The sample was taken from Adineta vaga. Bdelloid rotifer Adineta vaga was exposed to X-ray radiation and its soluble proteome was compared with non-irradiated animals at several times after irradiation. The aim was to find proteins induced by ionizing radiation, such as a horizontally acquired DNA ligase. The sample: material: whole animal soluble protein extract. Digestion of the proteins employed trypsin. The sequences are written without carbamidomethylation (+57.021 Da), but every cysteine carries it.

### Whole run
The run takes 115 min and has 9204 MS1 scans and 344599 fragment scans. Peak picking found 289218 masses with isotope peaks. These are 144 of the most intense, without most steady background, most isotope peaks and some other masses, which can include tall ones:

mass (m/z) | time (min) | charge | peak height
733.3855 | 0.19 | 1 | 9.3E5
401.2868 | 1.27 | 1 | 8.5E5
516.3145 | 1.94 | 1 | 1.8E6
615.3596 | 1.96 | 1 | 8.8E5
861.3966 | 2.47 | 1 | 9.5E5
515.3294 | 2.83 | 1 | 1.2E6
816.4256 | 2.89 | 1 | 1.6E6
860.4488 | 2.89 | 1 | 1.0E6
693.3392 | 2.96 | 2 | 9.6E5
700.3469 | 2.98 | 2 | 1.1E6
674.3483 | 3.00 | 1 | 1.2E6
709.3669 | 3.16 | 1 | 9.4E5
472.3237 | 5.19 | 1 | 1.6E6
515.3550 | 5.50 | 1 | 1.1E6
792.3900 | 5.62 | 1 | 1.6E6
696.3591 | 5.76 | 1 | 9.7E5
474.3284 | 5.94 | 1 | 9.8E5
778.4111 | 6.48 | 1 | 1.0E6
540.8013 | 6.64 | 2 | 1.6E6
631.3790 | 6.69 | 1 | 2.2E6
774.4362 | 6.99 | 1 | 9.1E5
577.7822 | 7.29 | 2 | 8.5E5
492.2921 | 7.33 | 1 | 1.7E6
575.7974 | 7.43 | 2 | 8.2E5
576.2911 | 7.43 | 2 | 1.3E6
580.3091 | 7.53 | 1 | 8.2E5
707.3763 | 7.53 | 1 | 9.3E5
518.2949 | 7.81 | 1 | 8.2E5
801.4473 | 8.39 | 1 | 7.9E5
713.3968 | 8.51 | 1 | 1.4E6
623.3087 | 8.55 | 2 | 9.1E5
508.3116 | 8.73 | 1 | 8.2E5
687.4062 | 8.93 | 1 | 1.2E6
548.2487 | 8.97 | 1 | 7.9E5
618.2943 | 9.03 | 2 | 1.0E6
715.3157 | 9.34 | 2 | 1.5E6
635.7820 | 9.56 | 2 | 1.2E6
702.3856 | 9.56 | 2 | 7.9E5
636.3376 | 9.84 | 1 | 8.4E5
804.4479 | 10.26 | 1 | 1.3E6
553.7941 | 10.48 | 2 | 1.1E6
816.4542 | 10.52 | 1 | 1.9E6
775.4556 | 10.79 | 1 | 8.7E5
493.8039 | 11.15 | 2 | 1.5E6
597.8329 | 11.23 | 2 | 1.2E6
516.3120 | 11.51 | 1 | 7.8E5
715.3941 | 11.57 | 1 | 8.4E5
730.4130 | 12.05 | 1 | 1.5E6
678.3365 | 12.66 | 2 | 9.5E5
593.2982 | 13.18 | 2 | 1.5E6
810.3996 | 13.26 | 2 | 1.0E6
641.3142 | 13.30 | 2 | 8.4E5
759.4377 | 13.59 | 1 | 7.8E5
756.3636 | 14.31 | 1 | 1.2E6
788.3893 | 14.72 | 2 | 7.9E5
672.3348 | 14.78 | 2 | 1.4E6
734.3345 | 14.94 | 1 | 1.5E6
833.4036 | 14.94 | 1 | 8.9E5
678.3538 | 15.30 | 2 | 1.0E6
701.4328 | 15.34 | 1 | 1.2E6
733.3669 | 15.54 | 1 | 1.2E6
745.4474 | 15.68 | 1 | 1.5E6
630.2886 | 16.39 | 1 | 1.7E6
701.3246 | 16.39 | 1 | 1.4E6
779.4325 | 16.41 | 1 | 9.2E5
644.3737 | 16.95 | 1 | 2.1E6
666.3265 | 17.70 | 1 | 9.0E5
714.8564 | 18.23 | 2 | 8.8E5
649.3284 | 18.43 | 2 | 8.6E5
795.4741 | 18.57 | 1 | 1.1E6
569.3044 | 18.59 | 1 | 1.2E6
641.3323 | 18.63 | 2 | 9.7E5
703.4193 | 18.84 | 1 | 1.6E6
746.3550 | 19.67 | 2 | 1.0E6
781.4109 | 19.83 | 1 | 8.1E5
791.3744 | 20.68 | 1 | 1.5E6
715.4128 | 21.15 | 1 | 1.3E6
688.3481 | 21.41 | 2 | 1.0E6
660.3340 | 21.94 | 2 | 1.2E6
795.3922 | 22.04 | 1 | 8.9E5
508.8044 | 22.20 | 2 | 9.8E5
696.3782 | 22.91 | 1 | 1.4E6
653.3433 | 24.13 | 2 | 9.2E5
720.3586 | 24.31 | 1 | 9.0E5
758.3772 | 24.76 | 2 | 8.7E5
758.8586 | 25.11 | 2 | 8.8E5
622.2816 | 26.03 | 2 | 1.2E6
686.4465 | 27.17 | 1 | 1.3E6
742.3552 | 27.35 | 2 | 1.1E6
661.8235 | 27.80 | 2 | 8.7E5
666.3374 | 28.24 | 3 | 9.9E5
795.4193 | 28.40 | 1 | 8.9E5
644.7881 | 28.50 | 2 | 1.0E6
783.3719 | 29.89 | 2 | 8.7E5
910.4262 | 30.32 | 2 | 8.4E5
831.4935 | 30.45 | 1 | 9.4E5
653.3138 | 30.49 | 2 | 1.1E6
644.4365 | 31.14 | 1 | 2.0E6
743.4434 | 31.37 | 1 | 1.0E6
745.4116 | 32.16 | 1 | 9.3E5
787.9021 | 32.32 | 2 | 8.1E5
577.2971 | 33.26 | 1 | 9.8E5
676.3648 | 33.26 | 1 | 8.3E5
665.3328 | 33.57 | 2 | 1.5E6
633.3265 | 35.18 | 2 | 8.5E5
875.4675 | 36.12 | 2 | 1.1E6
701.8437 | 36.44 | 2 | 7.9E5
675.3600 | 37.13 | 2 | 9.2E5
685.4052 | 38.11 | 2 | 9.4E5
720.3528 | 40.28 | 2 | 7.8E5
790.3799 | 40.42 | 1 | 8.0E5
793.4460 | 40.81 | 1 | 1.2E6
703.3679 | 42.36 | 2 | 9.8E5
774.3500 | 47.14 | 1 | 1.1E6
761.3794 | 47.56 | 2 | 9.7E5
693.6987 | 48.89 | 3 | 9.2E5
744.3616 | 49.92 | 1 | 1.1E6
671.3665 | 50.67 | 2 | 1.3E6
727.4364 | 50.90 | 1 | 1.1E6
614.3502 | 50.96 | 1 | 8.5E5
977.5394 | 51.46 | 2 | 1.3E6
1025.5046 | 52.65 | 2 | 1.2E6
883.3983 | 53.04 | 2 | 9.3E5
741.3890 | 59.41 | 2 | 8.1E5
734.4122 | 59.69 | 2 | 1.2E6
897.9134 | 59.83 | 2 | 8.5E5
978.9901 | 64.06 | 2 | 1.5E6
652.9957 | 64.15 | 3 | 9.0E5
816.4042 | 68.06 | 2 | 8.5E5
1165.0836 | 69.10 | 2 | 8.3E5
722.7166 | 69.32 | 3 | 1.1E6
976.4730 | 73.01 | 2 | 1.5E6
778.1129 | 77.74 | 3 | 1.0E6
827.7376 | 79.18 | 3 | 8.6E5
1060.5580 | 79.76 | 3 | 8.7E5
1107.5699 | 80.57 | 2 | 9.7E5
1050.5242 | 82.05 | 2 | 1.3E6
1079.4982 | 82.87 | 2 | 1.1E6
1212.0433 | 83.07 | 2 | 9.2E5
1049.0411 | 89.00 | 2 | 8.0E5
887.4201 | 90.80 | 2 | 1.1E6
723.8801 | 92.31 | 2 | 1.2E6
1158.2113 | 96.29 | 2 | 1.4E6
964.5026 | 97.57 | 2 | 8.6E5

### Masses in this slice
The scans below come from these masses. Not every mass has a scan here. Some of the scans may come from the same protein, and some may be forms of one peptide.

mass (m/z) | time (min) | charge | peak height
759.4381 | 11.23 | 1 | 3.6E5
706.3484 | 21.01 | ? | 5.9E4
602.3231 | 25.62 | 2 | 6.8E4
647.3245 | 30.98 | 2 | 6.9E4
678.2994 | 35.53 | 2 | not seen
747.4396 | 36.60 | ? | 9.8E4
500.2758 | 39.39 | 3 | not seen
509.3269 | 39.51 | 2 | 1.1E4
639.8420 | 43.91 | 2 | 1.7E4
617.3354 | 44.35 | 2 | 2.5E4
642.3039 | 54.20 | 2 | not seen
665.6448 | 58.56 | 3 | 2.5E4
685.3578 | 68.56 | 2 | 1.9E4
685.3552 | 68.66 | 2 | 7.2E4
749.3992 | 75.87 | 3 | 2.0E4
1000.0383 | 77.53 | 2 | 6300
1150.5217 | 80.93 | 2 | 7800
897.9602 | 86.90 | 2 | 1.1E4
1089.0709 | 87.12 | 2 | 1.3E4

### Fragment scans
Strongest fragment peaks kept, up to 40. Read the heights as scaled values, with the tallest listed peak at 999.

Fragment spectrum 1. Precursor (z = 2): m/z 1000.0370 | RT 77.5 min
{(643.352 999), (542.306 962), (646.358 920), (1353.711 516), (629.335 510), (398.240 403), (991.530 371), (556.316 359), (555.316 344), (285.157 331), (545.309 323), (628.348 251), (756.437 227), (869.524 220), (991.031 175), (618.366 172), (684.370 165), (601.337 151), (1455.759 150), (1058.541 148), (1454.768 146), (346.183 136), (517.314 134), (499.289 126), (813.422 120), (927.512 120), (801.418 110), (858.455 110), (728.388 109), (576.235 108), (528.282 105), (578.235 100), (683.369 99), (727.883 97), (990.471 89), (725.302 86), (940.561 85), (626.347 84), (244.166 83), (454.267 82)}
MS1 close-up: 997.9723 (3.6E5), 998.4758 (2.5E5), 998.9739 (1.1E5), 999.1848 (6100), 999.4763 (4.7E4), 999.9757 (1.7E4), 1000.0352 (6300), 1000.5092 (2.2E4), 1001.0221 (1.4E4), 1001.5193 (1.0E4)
Candidates:
  GNLLFTPDSNALITPVGNR - 0.99
From: Small-subunit processome Utp12 domain-containing protein (XAT740_LOCUS42312, A0A815WJT5, Adineta ricciae)
What each peak is:
{(643.352 999) "y6", (542.306 962) "y5", (646.358 920) "b6", (1353.711 516) "y13", (629.335 510) "b6-NH3", (398.240 403) "b4", (991.530 371) "prec-NH3^2", (556.316 359) "?", (555.316 344) "?", (285.157 331) "b3", (545.309 323) "b5", (628.348 251) "b6-H2O", (756.437 227) "y7", (869.524 220) "y8", (991.031 175) "prec-H2O^2", (618.366 172) "a6", (684.370 165) "?", (601.337 151) "?", (1455.759 150) "y14 13C", (1058.541 148) "?", (1454.768 146) "y14", (346.183 136) "y3", (517.314 134) "a5", (499.289 126) "?", (813.422 120) "?", (927.512 120) "?", (801.418 110) "y15^2", (858.455 110) "?", (728.388 109) "y14^2 13C", (576.235 108) "?", (528.282 105) "b5-NH3", (578.235 100) "?", (683.369 99) "?", (727.883 97) "y14^2", (990.471 89) "?", (725.302 86) "?", (940.561 85) "y9", (626.347 84) "?", (244.166 83) "?", (454.267 82) "?"}

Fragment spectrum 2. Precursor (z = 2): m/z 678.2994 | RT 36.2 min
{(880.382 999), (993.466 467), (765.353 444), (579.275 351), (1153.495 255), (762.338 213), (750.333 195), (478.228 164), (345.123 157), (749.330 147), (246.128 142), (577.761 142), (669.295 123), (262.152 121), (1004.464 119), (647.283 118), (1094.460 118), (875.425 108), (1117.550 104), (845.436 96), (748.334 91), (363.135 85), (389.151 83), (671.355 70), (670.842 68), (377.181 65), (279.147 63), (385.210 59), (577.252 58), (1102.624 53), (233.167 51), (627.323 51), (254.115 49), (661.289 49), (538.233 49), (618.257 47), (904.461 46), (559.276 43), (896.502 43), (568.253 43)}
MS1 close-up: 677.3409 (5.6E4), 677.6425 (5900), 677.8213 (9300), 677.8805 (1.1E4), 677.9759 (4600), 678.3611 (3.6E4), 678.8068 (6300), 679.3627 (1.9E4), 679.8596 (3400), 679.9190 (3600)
Candidates:
  TTCIDWTTDSR - 0.99
From: Small-subunit processome Utp12 domain-containing protein (XAT740_LOCUS42312, A0A815WJT5, Adineta ricciae)
What each peak is:
{(880.382 999) "y7", (993.466 467) "y8", (765.353 444) "y6", (579.275 351) "y5", (1153.495 255) "y9", (762.338 213) "?", (750.333 195) "?", (478.228 164) "y4", (345.123 157) "b3-H2O", (749.330 147) "?", (246.128 142) "?", (577.761 142) "?", (669.295 123) "prec-H2O^2", (262.152 121) "y2", (1004.464 119) "?", (647.283 118) "?", (1094.460 118) "b9", (875.425 108) "?", (1117.550 104) "?", (845.436 96) "?", (748.334 91) "y6-NH3", (363.135 85) "b3", (389.151 83) "internal CID", (671.355 70) "?", (670.842 68) "?", (377.181 65) "y3", (279.147 63) "?", (385.210 59) "?", (577.252 58) "y9^2", (1102.624 53) "?", (233.167 51) "?", (627.323 51) "?", (254.115 49) "?", (661.289 49) "?", (538.233 49) "?", (618.257 47) "?", (904.461 46) "?", (559.276 43) "?", (896.502 43) "?", (568.253 43) "y9-H2O^2"}

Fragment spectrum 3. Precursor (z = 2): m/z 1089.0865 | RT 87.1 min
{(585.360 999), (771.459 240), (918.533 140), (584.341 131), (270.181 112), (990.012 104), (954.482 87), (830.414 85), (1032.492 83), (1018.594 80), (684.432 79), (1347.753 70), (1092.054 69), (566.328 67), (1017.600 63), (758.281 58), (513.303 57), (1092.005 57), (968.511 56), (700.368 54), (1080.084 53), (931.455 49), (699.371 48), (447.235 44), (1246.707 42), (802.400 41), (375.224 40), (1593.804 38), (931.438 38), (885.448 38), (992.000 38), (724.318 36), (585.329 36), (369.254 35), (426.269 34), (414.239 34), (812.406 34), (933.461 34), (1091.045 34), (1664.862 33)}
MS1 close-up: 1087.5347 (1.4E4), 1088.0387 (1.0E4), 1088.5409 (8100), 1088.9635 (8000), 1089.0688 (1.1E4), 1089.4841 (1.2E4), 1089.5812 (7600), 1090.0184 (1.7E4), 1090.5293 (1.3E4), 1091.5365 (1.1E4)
Candidates:
  VVAVGSADMTTQVFSVPLLDK - 0.99
From: Small-subunit processome Utp12 domain-containing protein (XAT740_LOCUS42312, A0A815WJT5, Adineta ricciae)
What each peak is:
{(585.360 999) "y5", (771.459 240) "y7", (918.533 140) "y8", (584.341 131) "b7", (270.181 112) "b3", (990.012 104) "y19^2", (954.482 87) "y18^2", (830.414 85) "b9", (1032.492 83) "b11", (1018.594 80) "?", (684.432 79) "y6", (1347.753 70) "y12", (1092.054 69) "?", (566.328 67) "b7-H2O", (1017.600 63) "y9", (758.281 58) "?", (513.303 57) "b6", (1092.005 57) "?", (968.511 56) "?", (700.368 54) "?", (1080.084 53) "prec-H2O^2", (931.455 49) "b10", (699.371 48) "b8", (447.235 44) "?", (1246.707 42) "y11", (802.400 41) "?", (375.224 40) "y3", (1593.804 38) "y14", (931.438 38) "?", (885.448 38) "?", (992.000 38) "?", (724.318 36) "?", (585.329 36) "?", (369.254 35) "b4", (426.269 34) "b5", (414.239 34) "?", (812.406 34) "b9-H2O", (933.461 34) "?", (1091.045 34) "?", (1664.862 33) "y15"}

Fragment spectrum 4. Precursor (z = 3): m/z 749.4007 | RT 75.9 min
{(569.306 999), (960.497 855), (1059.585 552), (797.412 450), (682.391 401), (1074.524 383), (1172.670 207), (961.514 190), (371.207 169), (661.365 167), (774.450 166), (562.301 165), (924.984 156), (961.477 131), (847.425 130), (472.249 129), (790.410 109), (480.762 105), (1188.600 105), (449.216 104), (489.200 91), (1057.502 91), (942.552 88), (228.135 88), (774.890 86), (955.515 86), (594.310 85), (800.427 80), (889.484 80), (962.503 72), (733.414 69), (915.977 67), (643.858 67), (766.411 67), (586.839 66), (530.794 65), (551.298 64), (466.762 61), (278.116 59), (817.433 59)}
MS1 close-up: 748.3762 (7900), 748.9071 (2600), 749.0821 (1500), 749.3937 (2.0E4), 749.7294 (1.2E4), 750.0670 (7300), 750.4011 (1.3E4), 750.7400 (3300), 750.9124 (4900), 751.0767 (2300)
Candidates: unknown

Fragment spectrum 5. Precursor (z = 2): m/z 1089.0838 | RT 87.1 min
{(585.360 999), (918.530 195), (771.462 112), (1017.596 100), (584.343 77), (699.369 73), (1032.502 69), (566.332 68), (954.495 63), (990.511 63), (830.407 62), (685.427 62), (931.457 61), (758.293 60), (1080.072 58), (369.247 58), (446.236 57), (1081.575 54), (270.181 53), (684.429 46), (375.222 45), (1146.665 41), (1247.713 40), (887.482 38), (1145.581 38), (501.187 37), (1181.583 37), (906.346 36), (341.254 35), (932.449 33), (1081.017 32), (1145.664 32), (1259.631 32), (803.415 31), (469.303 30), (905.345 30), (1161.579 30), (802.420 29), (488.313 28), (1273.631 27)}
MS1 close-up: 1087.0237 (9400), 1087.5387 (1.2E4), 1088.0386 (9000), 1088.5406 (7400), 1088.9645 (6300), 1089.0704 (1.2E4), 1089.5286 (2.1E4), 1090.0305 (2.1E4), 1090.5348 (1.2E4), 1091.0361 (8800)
The same precursor as scan 3 and at about the same time. Shared peaks include that scan's b11, y3, y5, y6, y7, y8, y9 and y18^2.
Candidates:
  VVAVGSADMTTQVFSVPLLDK - 0.99
From: Small-subunit processome Utp12 domain-containing protein (XAT740_LOCUS42312, A0A815WJT5, Adineta ricciae)
What each peak is:
{(585.360 999) "y5", (918.530 195) "y8", (771.462 112) "y7", (1017.596 100) "y9", (584.343 77) "b7", (699.369 73) "b8", (1032.502 69) "b11", (566.332 68) "b7-H2O", (954.495 63) "y18^2", (990.511 63) "?", (830.407 62) "b9", (685.427 62) "?", (931.457 61) "b10", (758.293 60) "?", (1080.072 58) "prec-H2O^2", (369.247 58) "b4", (446.236 57) "?", (1081.575 54) "?", (270.181 53) "b3", (684.429 46) "y6", (375.222 45) "y3", (1146.665 41) "y10 13C", (1247.713 40) "?", (887.482 38) "?", (1145.581 38) "?", (501.187 37) "?", (1181.583 37) "?", (906.346 36) "?", (341.254 35) "a4", (932.449 33) "?", (1081.017 32) "?", (1145.664 32) "y10", (1259.631 32) "b13", (803.415 31) "?", (469.303 30) "?", (905.345 30) "?", (1161.579 30) "?", (802.420 29) "?", (488.313 28) "y4", (1273.631 27) "?"}

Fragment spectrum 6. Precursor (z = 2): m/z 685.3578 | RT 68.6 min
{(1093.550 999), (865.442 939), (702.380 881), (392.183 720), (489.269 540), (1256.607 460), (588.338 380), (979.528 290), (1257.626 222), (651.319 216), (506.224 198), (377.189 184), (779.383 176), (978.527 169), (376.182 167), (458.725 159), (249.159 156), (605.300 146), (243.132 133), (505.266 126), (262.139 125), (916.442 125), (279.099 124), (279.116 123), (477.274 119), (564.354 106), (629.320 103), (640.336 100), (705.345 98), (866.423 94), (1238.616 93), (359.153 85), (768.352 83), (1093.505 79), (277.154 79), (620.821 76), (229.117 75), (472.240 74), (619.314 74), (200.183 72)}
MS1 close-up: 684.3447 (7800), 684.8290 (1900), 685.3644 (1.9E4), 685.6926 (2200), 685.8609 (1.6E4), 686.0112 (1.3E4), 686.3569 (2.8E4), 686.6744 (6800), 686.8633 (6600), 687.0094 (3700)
Candidates:
  IYDLYNVLNDK - 0.99
From: glycerol kinase (VCS650_LOCUS3524, A0A813S5N7, Adineta steineri)
What each peak is:
{(1093.550 999) "y9", (865.442 939) "y7", (702.380 881) "y6", (392.183 720) "b3", (489.269 540) "y4", (1256.607 460) "y10", (588.338 380) "y5", (979.528 290) "?", (1257.626 222) "?", (651.319 216) "?", (506.224 198) "internal DLYN", (377.189 184) "?", (779.383 176) "?", (978.527 169) "y8", (376.182 167) "y3", (458.725 159) "?", (249.159 156) "a2", (605.300 146) "?", (243.132 133) "?", (505.266 126) "b4", (262.139 125) "y2", (916.442 125) "?", (279.099 124) "internal YD", (279.116 123) "?", (477.274 119) "a4", (564.354 106) "?", (629.320 103) "?", (640.336 100) "?", (705.345 98) "?", (866.423 94) "?", (1238.616 93) "y10-H2O", (359.153 85) "y3-NH3", (768.352 83) "?", (1093.505 79) "?", (277.154 79) "b2", (620.821 76) "?", (229.117 75) "internal DL", (472.240 74) "y4-NH3", (619.314 74) "?", (200.183 72) "?"}

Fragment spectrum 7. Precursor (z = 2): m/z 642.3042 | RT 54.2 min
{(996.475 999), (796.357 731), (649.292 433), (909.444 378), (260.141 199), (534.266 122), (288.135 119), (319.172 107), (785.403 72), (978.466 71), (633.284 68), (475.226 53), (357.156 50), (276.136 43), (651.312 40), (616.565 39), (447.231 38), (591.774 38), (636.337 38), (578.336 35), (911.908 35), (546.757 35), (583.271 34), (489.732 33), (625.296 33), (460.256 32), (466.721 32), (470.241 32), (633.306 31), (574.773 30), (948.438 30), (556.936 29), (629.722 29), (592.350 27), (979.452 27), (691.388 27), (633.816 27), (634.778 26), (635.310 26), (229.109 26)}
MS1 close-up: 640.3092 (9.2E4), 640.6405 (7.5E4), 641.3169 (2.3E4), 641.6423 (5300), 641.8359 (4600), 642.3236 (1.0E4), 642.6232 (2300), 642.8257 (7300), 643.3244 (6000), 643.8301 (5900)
Candidates:
  TWSLFDSQGSR - 0.99
From: Small-subunit processome Utp12 domain-containing protein (XAT740_LOCUS42312, A0A815WJT5, Adineta ricciae)
What each peak is:
{(996.475 999) "y9", (796.357 731) "y7", (649.292 433) "y6", (909.444 378) "y8", (260.141 199) "a2", (534.266 122) "y5", (288.135 119) "b2", (319.172 107) "y3", (785.403 72) "?", (978.466 71) "y9-H2O", (633.284 68) "?", (475.226 53) "?", (357.156 50) "b3-H2O", (276.136 43) "?", (651.312 40) "?", (616.565 39) "?", (447.231 38) "y4", (591.774 38) "y10^2", (636.337 38) "?", (578.336 35) "?", (911.908 35) "?", (546.757 35) "?", (583.271 34) "y10-NH3^2", (489.732 33) "y9-H2O^2", (625.296 33) "?", (460.256 32) "?", (466.721 32) "?", (470.241 32) "b4-H2O", (633.306 31) "prec-H2O^2", (574.773 30) "?", (948.438 30) "?", (556.936 29) "?", (629.722 29) "?", (592.350 27) "?", (979.452 27) "y9-NH3", (691.388 27) "?", (633.816 27) "?", (634.778 26) "?", (635.310 26) "b5", (229.109 26) "?"}

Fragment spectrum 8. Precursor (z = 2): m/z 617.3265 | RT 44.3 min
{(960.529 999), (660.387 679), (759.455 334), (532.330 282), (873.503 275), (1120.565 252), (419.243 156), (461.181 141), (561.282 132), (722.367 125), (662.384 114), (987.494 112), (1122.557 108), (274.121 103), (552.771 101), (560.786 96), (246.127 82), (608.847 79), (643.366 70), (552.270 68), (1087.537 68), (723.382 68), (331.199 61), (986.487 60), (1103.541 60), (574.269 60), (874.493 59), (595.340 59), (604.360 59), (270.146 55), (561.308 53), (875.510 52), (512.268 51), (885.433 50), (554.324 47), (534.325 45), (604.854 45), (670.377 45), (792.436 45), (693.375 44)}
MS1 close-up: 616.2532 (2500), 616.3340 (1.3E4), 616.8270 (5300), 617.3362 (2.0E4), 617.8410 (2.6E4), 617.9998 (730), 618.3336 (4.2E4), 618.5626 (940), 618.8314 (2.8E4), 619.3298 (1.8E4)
Candidates:
  ICSNVQVMIR[Methyl] - 0.55
From: glycerol kinase (VCS650_LOCUS3524, A0A813S5N7, Adineta steineri), if the peptide is right
What each peak is:
{(960.529 999) "y8", (660.387 679) "y5", (759.455 334) "y6", (532.330 282) "y4", (873.503 275) "y7", (1120.565 252) "y9", (419.243 156) "?", (461.181 141) "internal CSNV", (561.282 132) "y9^2 13C", (722.367 125) "?", (662.384 114) "?", (987.494 112) "?", (1122.557 108) "?", (274.121 103) "b2", (552.771 101) "?", (560.786 96) "y9^2", (246.127 82) "a2", (608.847 79) "?", (643.366 70) "y5-NH3", (552.270 68) "y9-NH3^2", (1087.537 68) "?", (723.382 68) "?", (331.199 61) "?", (986.487 60) "?", (1103.541 60) "y9-NH3", (574.269 60) "b5", (874.493 59) "?", (595.340 59) "?", (604.360 59) "?", (270.146 55) "?", (561.308 53) "?", (875.510 52) "?", (512.268 51) "?", (885.433 50) "?", (554.324 47) "?", (534.325 45) "?", (604.854 45) "?", (670.377 45) "?", (792.436 45) "?", (693.375 44) "?"}

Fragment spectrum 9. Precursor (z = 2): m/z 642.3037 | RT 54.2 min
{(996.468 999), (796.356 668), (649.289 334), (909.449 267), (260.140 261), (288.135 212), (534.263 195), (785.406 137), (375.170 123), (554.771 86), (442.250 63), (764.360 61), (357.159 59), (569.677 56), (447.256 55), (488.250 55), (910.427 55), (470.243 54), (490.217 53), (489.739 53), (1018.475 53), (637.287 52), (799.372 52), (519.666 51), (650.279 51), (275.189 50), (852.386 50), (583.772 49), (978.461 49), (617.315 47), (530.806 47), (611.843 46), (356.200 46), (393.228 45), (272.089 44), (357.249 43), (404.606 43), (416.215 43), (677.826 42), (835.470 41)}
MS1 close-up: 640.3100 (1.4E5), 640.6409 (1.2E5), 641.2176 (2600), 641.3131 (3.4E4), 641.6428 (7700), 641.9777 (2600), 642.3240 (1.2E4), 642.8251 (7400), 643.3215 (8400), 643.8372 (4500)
The same precursor as scan 7 and at about the same time. The peaks in common include that scan's b2, y5, y6, y7, y8 and y9.
Candidates:
  TWSLFDSQGSR - 0.99
From: Small-subunit processome Utp12 domain-containing protein (XAT740_LOCUS42312, A0A815WJT5, Adineta ricciae)
What each peak is:
{(996.468 999) "y9", (796.356 668) "y7", (649.289 334) "y6", (909.449 267) "y8", (260.140 261) "a2", (288.135 212) "b2", (534.263 195) "y5", (785.406 137) "?", (375.170 123) "b3", (554.771 86) "?", (442.250 63) "?", (764.360 61) "?", (357.159 59) "b3-H2O", (569.677 56) "?", (447.256 55) "?", (488.250 55) "b4", (910.427 55) "?", (470.243 54) "b4-H2O", (490.217 53) "?", (489.739 53) "y9-H2O^2", (1018.475 53) "?", (637.287 52) "?", (799.372 52) "?", (519.666 51) "?", (650.279 51) "?", (275.189 50) "?", (852.386 50) "?", (583.772 49) "?", (978.461 49) "y9-H2O", (617.315 47) "b5-H2O", (530.806 47) "?", (611.843 46) "?", (356.200 46) "?", (393.228 45) "?", (272.089 44) "?", (357.249 43) "?", (404.606 43) "?", (416.215 43) "?", (677.826 42) "?", (835.470 41) "?"}

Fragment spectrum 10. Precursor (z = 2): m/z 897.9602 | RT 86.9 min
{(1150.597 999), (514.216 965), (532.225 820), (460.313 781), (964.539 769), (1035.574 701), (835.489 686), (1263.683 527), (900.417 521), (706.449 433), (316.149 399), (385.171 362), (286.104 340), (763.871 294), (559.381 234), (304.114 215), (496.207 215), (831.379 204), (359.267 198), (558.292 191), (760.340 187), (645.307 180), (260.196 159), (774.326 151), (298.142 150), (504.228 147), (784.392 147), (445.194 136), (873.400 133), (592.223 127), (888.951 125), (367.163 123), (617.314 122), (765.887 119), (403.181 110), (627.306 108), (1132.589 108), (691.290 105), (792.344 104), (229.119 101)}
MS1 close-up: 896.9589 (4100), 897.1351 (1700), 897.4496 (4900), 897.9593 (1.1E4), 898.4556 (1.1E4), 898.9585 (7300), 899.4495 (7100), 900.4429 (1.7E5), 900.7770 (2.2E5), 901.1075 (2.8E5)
Candidates: none found

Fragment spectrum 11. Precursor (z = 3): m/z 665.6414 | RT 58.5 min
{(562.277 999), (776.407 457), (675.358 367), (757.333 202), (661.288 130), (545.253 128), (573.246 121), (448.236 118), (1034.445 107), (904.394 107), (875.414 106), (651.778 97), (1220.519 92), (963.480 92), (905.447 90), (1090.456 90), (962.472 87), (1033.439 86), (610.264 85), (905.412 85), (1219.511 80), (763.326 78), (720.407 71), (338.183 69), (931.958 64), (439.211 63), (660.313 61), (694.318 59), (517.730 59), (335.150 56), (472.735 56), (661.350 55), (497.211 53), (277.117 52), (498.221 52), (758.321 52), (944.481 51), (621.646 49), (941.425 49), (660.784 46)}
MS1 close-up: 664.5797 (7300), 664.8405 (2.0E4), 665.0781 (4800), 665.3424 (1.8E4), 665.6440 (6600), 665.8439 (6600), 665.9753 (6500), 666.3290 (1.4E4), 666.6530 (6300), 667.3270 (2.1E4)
Candidates: unknown

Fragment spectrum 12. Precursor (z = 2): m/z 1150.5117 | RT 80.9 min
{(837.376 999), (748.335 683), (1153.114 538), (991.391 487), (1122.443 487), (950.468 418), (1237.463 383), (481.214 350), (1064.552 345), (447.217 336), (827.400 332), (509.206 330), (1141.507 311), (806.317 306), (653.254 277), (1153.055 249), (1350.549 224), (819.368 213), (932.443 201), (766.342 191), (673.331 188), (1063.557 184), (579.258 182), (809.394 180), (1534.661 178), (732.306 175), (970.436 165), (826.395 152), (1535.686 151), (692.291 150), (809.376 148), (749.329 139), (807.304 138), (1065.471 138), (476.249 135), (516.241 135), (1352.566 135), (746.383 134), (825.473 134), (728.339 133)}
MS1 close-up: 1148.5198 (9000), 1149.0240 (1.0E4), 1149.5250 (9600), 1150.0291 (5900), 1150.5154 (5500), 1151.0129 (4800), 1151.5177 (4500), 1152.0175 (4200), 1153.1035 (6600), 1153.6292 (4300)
Candidates:
  MTEFGSLALIDMGQDEDENGK - 0.99
From: Small-subunit processome Utp12 domain-containing protein (XAT740_LOCUS42312, A0A815WJT5, Adineta ricciae)
What each peak is:
{(837.376 999) "b8", (748.335 683) "b7-H2O", (1153.114 538) "?", (991.391 487) "y9", (1122.443 487) "y10", (950.468 418) "b9", (1237.463 383) "y11", (481.214 350) "a4", (1064.552 345) "?", (447.217 336) "y4", (827.400 332) "?", (509.206 330) "b4", (1141.507 311) "prec-H2O^2", (806.317 306) "y7", (653.254 277) "b6", (1153.055 249) "?", (1350.549 224) "y12", (819.368 213) "b8-H2O", (932.443 201) "b9-H2O", (766.342 191) "b7", (673.331 188) "?", (1063.557 184) "b10", (579.258 182) "?", (809.394 180) "?", (1534.661 178) "y14", (732.306 175) "y13^2", (970.436 165) "?", (826.395 152) "?", (1535.686 151) "?", (692.291 150) "?", (809.376 148) "?", (749.329 139) "?", (807.304 138) "?", (1065.471 138) "?", (476.249 135) "?", (516.241 135) "?", (1352.566 135) "?", (746.383 134) "?", (825.473 134) "?", (728.339 133) "?"}

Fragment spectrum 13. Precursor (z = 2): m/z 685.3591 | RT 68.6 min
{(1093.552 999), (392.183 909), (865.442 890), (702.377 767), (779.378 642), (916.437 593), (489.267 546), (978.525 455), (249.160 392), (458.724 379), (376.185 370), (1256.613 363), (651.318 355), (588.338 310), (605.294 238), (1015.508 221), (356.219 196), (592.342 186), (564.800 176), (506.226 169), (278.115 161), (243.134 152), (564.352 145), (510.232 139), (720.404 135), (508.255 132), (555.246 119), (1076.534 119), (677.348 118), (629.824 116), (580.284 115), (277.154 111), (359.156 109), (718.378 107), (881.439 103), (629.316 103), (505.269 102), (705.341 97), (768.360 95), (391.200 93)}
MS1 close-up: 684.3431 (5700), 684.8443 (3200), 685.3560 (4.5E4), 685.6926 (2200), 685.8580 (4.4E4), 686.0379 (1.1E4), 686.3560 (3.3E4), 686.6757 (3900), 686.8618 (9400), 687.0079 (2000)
The same precursor as scan 6 and at about the same time. Shared peaks include scan 6's y3, y4, y5, y6, y7, y8, y9 and y10.
Candidates:
  IYDLYNVLNDK - 0.99
From: glycerol kinase (VCS650_LOCUS3524, A0A813S5N7, Adineta steineri)
What each peak is:
{(1093.552 999) "y9", (392.183 909) "b3", (865.442 890) "y7", (702.377 767) "y6", (779.378 642) "?", (916.437 593) "?", (489.267 546) "y4", (978.525 455) "y8", (249.160 392) "a2", (458.724 379) "?", (376.185 370) "y3", (1256.613 363) "y10", (651.318 355) "?", (588.338 310) "y5", (605.294 238) "?", (1015.508 221) "?", (356.219 196) "?", (592.342 186) "?", (564.800 176) "?", (506.226 169) "internal DLYN", (278.115 161) "internal YN", (243.134 152) "?", (564.352 145) "?", (510.232 139) "?", (720.404 135) "?", (508.255 132) "?", (555.246 119) "internal YDLY", (1076.534 119) "y9-NH3", (677.348 118) "?", (629.824 116) "?", (580.284 115) "?", (277.154 111) "b2", (359.156 109) "y3-NH3", (718.378 107) "?", (881.439 103) "b7", (629.316 103) "?", (505.269 102) "b4", (705.341 97) "?", (768.360 95) "?", (391.200 93) "internal LYN"}

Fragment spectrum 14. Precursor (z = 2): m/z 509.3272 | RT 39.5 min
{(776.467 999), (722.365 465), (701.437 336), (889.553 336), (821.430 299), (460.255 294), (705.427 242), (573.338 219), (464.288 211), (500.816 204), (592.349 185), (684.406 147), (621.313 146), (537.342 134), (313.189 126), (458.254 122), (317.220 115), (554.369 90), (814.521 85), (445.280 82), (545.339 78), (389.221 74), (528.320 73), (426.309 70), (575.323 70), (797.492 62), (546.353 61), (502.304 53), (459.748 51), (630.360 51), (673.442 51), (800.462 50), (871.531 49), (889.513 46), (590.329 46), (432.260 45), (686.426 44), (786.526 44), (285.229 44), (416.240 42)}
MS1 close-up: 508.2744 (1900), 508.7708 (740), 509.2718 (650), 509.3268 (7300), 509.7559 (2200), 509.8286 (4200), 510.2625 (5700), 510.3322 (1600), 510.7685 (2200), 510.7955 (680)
Candidates:
  KLALQFIGK - 0.99
From: glycerol kinase (VCS650_LOCUS3524, A0A813S5N7, Adineta steineri)
What each peak is:
{(776.467 999) "y7", (722.365 465) "?", (701.437 336) "b6", (889.553 336) "y8", (821.430 299) "?", (460.255 294) "internal ALQF", (705.427 242) "y6", (573.338 219) "?", (464.288 211) "y4", (500.816 204) "prec-NH3^2", (592.349 185) "y5", (684.406 147) "b6-NH3", (621.313 146) "?", (537.342 134) "b5-NH3", (313.189 126) "internal ALQ", (458.254 122) "?", (317.220 115) "y3", (554.369 90) "b5", (814.521 85) "b7", (445.280 82) "y8^2", (545.339 78) "?", (389.221 74) "internal LQF", (528.320 73) "?", (426.309 70) "b4", (575.323 70) "y5-NH3", (797.492 62) "b7-NH3", (546.353 61) "?", (502.304 53) "internal LQFI", (459.748 51) "?", (630.360 51) "?", (673.442 51) "a6", (800.462 50) "?", (871.531 49) "?", (889.513 46) "?", (590.329 46) "?", (432.260 45) "?", (686.426 44) "?", (786.526 44) "a7", (285.229 44) "a3", (416.240 42) "?"}

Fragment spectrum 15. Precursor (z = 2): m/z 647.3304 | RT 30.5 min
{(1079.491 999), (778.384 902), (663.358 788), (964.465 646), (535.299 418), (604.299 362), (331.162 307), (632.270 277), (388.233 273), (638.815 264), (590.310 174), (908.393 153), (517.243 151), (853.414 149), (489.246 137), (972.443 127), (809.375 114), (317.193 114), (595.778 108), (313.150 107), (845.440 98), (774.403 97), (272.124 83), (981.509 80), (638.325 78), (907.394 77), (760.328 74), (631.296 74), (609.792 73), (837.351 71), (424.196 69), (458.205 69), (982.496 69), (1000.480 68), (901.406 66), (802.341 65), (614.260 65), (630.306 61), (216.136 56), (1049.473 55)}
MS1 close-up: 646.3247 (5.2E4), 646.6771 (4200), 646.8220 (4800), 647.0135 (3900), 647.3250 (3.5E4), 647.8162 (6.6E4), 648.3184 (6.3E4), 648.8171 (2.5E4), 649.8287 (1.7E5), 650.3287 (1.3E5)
Candidates:
  NPTKDDMVVFK - 0.99
From: Small-subunit processome Utp12 domain-containing protein (XAT740_LOCUS42312, A0A815WJT5, Adineta ricciae)
What each peak is:
{(1079.491 999) "?", (778.384 902) "?", (663.358 788) "?", (964.465 646) "?", (535.299 418) "?", (604.299 362) "?", (331.162 307) "?", (632.270 277) "?", (388.233 273) "?", (638.815 264) "prec-NH3^2", (590.310 174) "y10^2", (908.393 153) "?", (517.243 151) "?", (853.414 149) "y7", (489.246 137) "?", (972.443 127) "?", (809.375 114) "?", (317.193 114) "?", (595.778 108) "?", (313.150 107) "b3", (845.440 98) "?", (774.403 97) "?", (272.124 83) "?", (981.509 80) "y8", (638.325 78) "prec-H2O^2", (907.394 77) "?", (760.328 74) "?", (631.296 74) "?", (609.792 73) "?", (837.351 71) "?", (424.196 69) "?", (458.205 69) "?", (982.496 69) "?", (1000.480 68) "b9", (901.406 66) "b8", (802.341 65) "b7", (614.260 65) "?", (630.306 61) "?", (216.136 56) "?", (1049.473 55) "?"}

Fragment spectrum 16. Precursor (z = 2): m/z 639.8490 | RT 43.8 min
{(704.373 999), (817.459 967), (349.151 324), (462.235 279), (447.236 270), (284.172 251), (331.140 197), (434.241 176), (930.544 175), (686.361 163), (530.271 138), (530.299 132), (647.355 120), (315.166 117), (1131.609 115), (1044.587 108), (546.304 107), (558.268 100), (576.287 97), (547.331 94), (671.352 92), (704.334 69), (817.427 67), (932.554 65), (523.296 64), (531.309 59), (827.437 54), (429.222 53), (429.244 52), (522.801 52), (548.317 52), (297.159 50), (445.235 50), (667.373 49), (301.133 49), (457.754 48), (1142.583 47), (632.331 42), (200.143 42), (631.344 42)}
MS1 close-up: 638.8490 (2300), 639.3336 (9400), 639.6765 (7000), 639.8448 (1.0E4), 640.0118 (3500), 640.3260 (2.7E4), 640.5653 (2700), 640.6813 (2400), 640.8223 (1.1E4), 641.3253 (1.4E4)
Candidates:
  FSNLLGTVYHK - 0.99
From: Small-subunit processome Utp12 domain-containing protein (XAT740_LOCUS42312, A0A815WJT5, Adineta ricciae)
What each peak is:
{(704.373 999) "y6", (817.459 967) "y7", (349.151 324) "b3", (462.235 279) "b4", (447.236 270) "y3", (284.172 251) "y2", (331.140 197) "b3-H2O", (434.241 176) "a4", (930.544 175) "y8", (686.361 163) "y6-H2O", (530.271 138) "?", (530.299 132) "?", (647.355 120) "y5", (315.166 117) "internal SNL", (1131.609 115) "y10", (1044.587 108) "y9", (546.304 107) "y4", (558.268 100) "?", (576.287 97) "?", (547.331 94) "?", (671.352 92) "?", (704.334 69) "?", (817.427 67) "?", (932.554 65) "?", (523.296 64) "?", (531.309 59) "?", (827.437 54) "?", (429.222 53) "y3-H2O", (429.244 52) "?", (522.801 52) "y9^2", (548.317 52) "?", (297.159 50) "internal SNL-H2O", (445.235 50) "?", (667.373 49) "?", (301.133 49) "?", (457.754 48) "?", (1142.583 47) "?", (632.331 42) "?", (200.143 42) "?", (631.344 42) "?"}

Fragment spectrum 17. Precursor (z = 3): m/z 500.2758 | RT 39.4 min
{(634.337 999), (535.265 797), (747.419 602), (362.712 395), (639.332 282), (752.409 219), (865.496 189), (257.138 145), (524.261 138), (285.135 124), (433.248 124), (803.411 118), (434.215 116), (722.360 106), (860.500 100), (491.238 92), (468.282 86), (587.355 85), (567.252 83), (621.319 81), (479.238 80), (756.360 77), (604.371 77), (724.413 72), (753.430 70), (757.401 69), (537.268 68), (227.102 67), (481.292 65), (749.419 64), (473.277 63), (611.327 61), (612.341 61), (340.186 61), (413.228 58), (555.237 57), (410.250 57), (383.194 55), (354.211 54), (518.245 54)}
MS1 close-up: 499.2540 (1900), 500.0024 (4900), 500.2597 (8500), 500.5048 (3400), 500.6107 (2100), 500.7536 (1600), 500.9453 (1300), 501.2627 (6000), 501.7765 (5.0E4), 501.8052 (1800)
Candidates:
  HFKPEILVTCVR - 0.99
From: Small-subunit processome Utp12 domain-containing protein (XAT740_LOCUS42312, A0A815WJT5, Adineta ricciae)
What each peak is:
{(634.337 999) "y5", (535.265 797) "y4", (747.419 602) "y6", (362.712 395) "?", (639.332 282) "b5", (752.409 219) "b6", (865.496 189) "b7", (257.138 145) "a2", (524.261 138) "?", (285.135 124) "b2", (433.248 124) "b7^2", (803.411 118) "?", (434.215 116) "y3", (722.360 106) "?", (860.500 100) "y7", (491.238 92) "?", (468.282 86) "internal KPEI", (587.355 85) "?", (567.252 83) "?", (621.319 81) "b5-H2O", (479.238 80) "?", (756.360 77) "?", (604.371 77) "?", (724.413 72) "a6", (753.430 70) "?", (757.401 69) "?", (537.268 68) "?", (227.102 67) "internal PE", (481.292 65) "?", (749.419 64) "?", (473.277 63) "?", (611.327 61) "a5", (612.341 61) "?", (340.186 61) "internal PEI", (413.228 58) "b3", (555.237 57) "?", (410.250 57) "?", (383.194 55) "?", (354.211 54) "?", (518.245 54) "y4-NH3"}

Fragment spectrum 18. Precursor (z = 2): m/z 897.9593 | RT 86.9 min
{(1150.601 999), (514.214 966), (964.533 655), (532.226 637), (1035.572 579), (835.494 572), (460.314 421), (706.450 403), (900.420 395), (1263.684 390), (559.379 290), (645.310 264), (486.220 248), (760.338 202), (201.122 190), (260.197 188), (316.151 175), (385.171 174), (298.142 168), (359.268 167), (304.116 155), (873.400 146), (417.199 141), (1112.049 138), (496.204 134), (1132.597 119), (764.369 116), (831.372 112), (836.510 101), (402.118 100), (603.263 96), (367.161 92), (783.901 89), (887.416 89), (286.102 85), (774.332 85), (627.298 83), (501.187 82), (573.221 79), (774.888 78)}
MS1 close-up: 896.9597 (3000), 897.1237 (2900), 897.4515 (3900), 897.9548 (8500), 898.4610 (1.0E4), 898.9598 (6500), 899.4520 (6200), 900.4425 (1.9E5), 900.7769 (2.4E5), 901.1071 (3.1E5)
Candidates: unassigned

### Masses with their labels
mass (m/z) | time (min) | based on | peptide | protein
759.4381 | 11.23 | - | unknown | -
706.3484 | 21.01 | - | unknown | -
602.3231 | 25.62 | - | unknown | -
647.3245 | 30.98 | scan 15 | NPTKDDMVVFK | Small-subunit processome Utp12 domain-containing protein (A0A815WJT5)
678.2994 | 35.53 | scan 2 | TTCIDWTTDSR | Small-subunit processome Utp12 domain-containing protein (A0A815WJT5)
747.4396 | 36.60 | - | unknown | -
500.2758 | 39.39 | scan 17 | HFKPEILVTCVR | Small-subunit processome Utp12 domain-containing protein (A0A815WJT5)
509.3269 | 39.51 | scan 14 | KLALQFIGK | glycerol kinase (A0A813S5N7)
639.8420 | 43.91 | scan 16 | FSNLLGTVYHK | Small-subunit processome Utp12 domain-containing protein (A0A815WJT5)
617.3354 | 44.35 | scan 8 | ICSNVQVMIR[Methyl] (uncertain) | glycerol kinase (A0A813S5N7), if the peptide is right
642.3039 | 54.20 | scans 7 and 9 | TWSLFDSQGSR | Small-subunit processome Utp12 domain-containing protein (A0A815WJT5)
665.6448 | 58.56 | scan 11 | unknown | -
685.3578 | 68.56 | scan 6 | IYDLYNVLNDK | glycerol kinase (A0A813S5N7)
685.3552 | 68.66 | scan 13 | IYDLYNVLNDK | glycerol kinase (A0A813S5N7)
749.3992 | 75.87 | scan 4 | unknown | -
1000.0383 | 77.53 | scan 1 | GNLLFTPDSNALITPVGNR | Small-subunit processome Utp12 domain-containing protein (A0A815WJT5)
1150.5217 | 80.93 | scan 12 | MTEFGSLALIDMGQDEDENGK | Small-subunit processome Utp12 domain-containing protein (A0A815WJT5)
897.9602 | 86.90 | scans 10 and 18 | unknown | -
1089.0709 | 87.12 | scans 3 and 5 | VVAVGSADMTTQVFSVPLLDK | Small-subunit processome Utp12 domain-containing protein (A0A815WJT5)

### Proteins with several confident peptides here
- Scans 1, 2, 3, 5, 7, 9, 12, 15, 16 and 17: 8 peptides of Small-subunit processome Utp12 domain-containing protein (XAT740_LOCUS42312, A0A815WJT5, Adineta ricciae). These scans cover residues 7-36, 147-178, 291-301, 561-571, 701-721 and 737-748 of its 947 residues.
- Scans 6, 13 and 14: 2 peptides of glycerol kinase (VCS650_LOCUS3524, A0A813S5N7, Adineta steineri). These scans cover residues 5-15 and 43-51 of its 826 residues. Scan 8 may belong here too.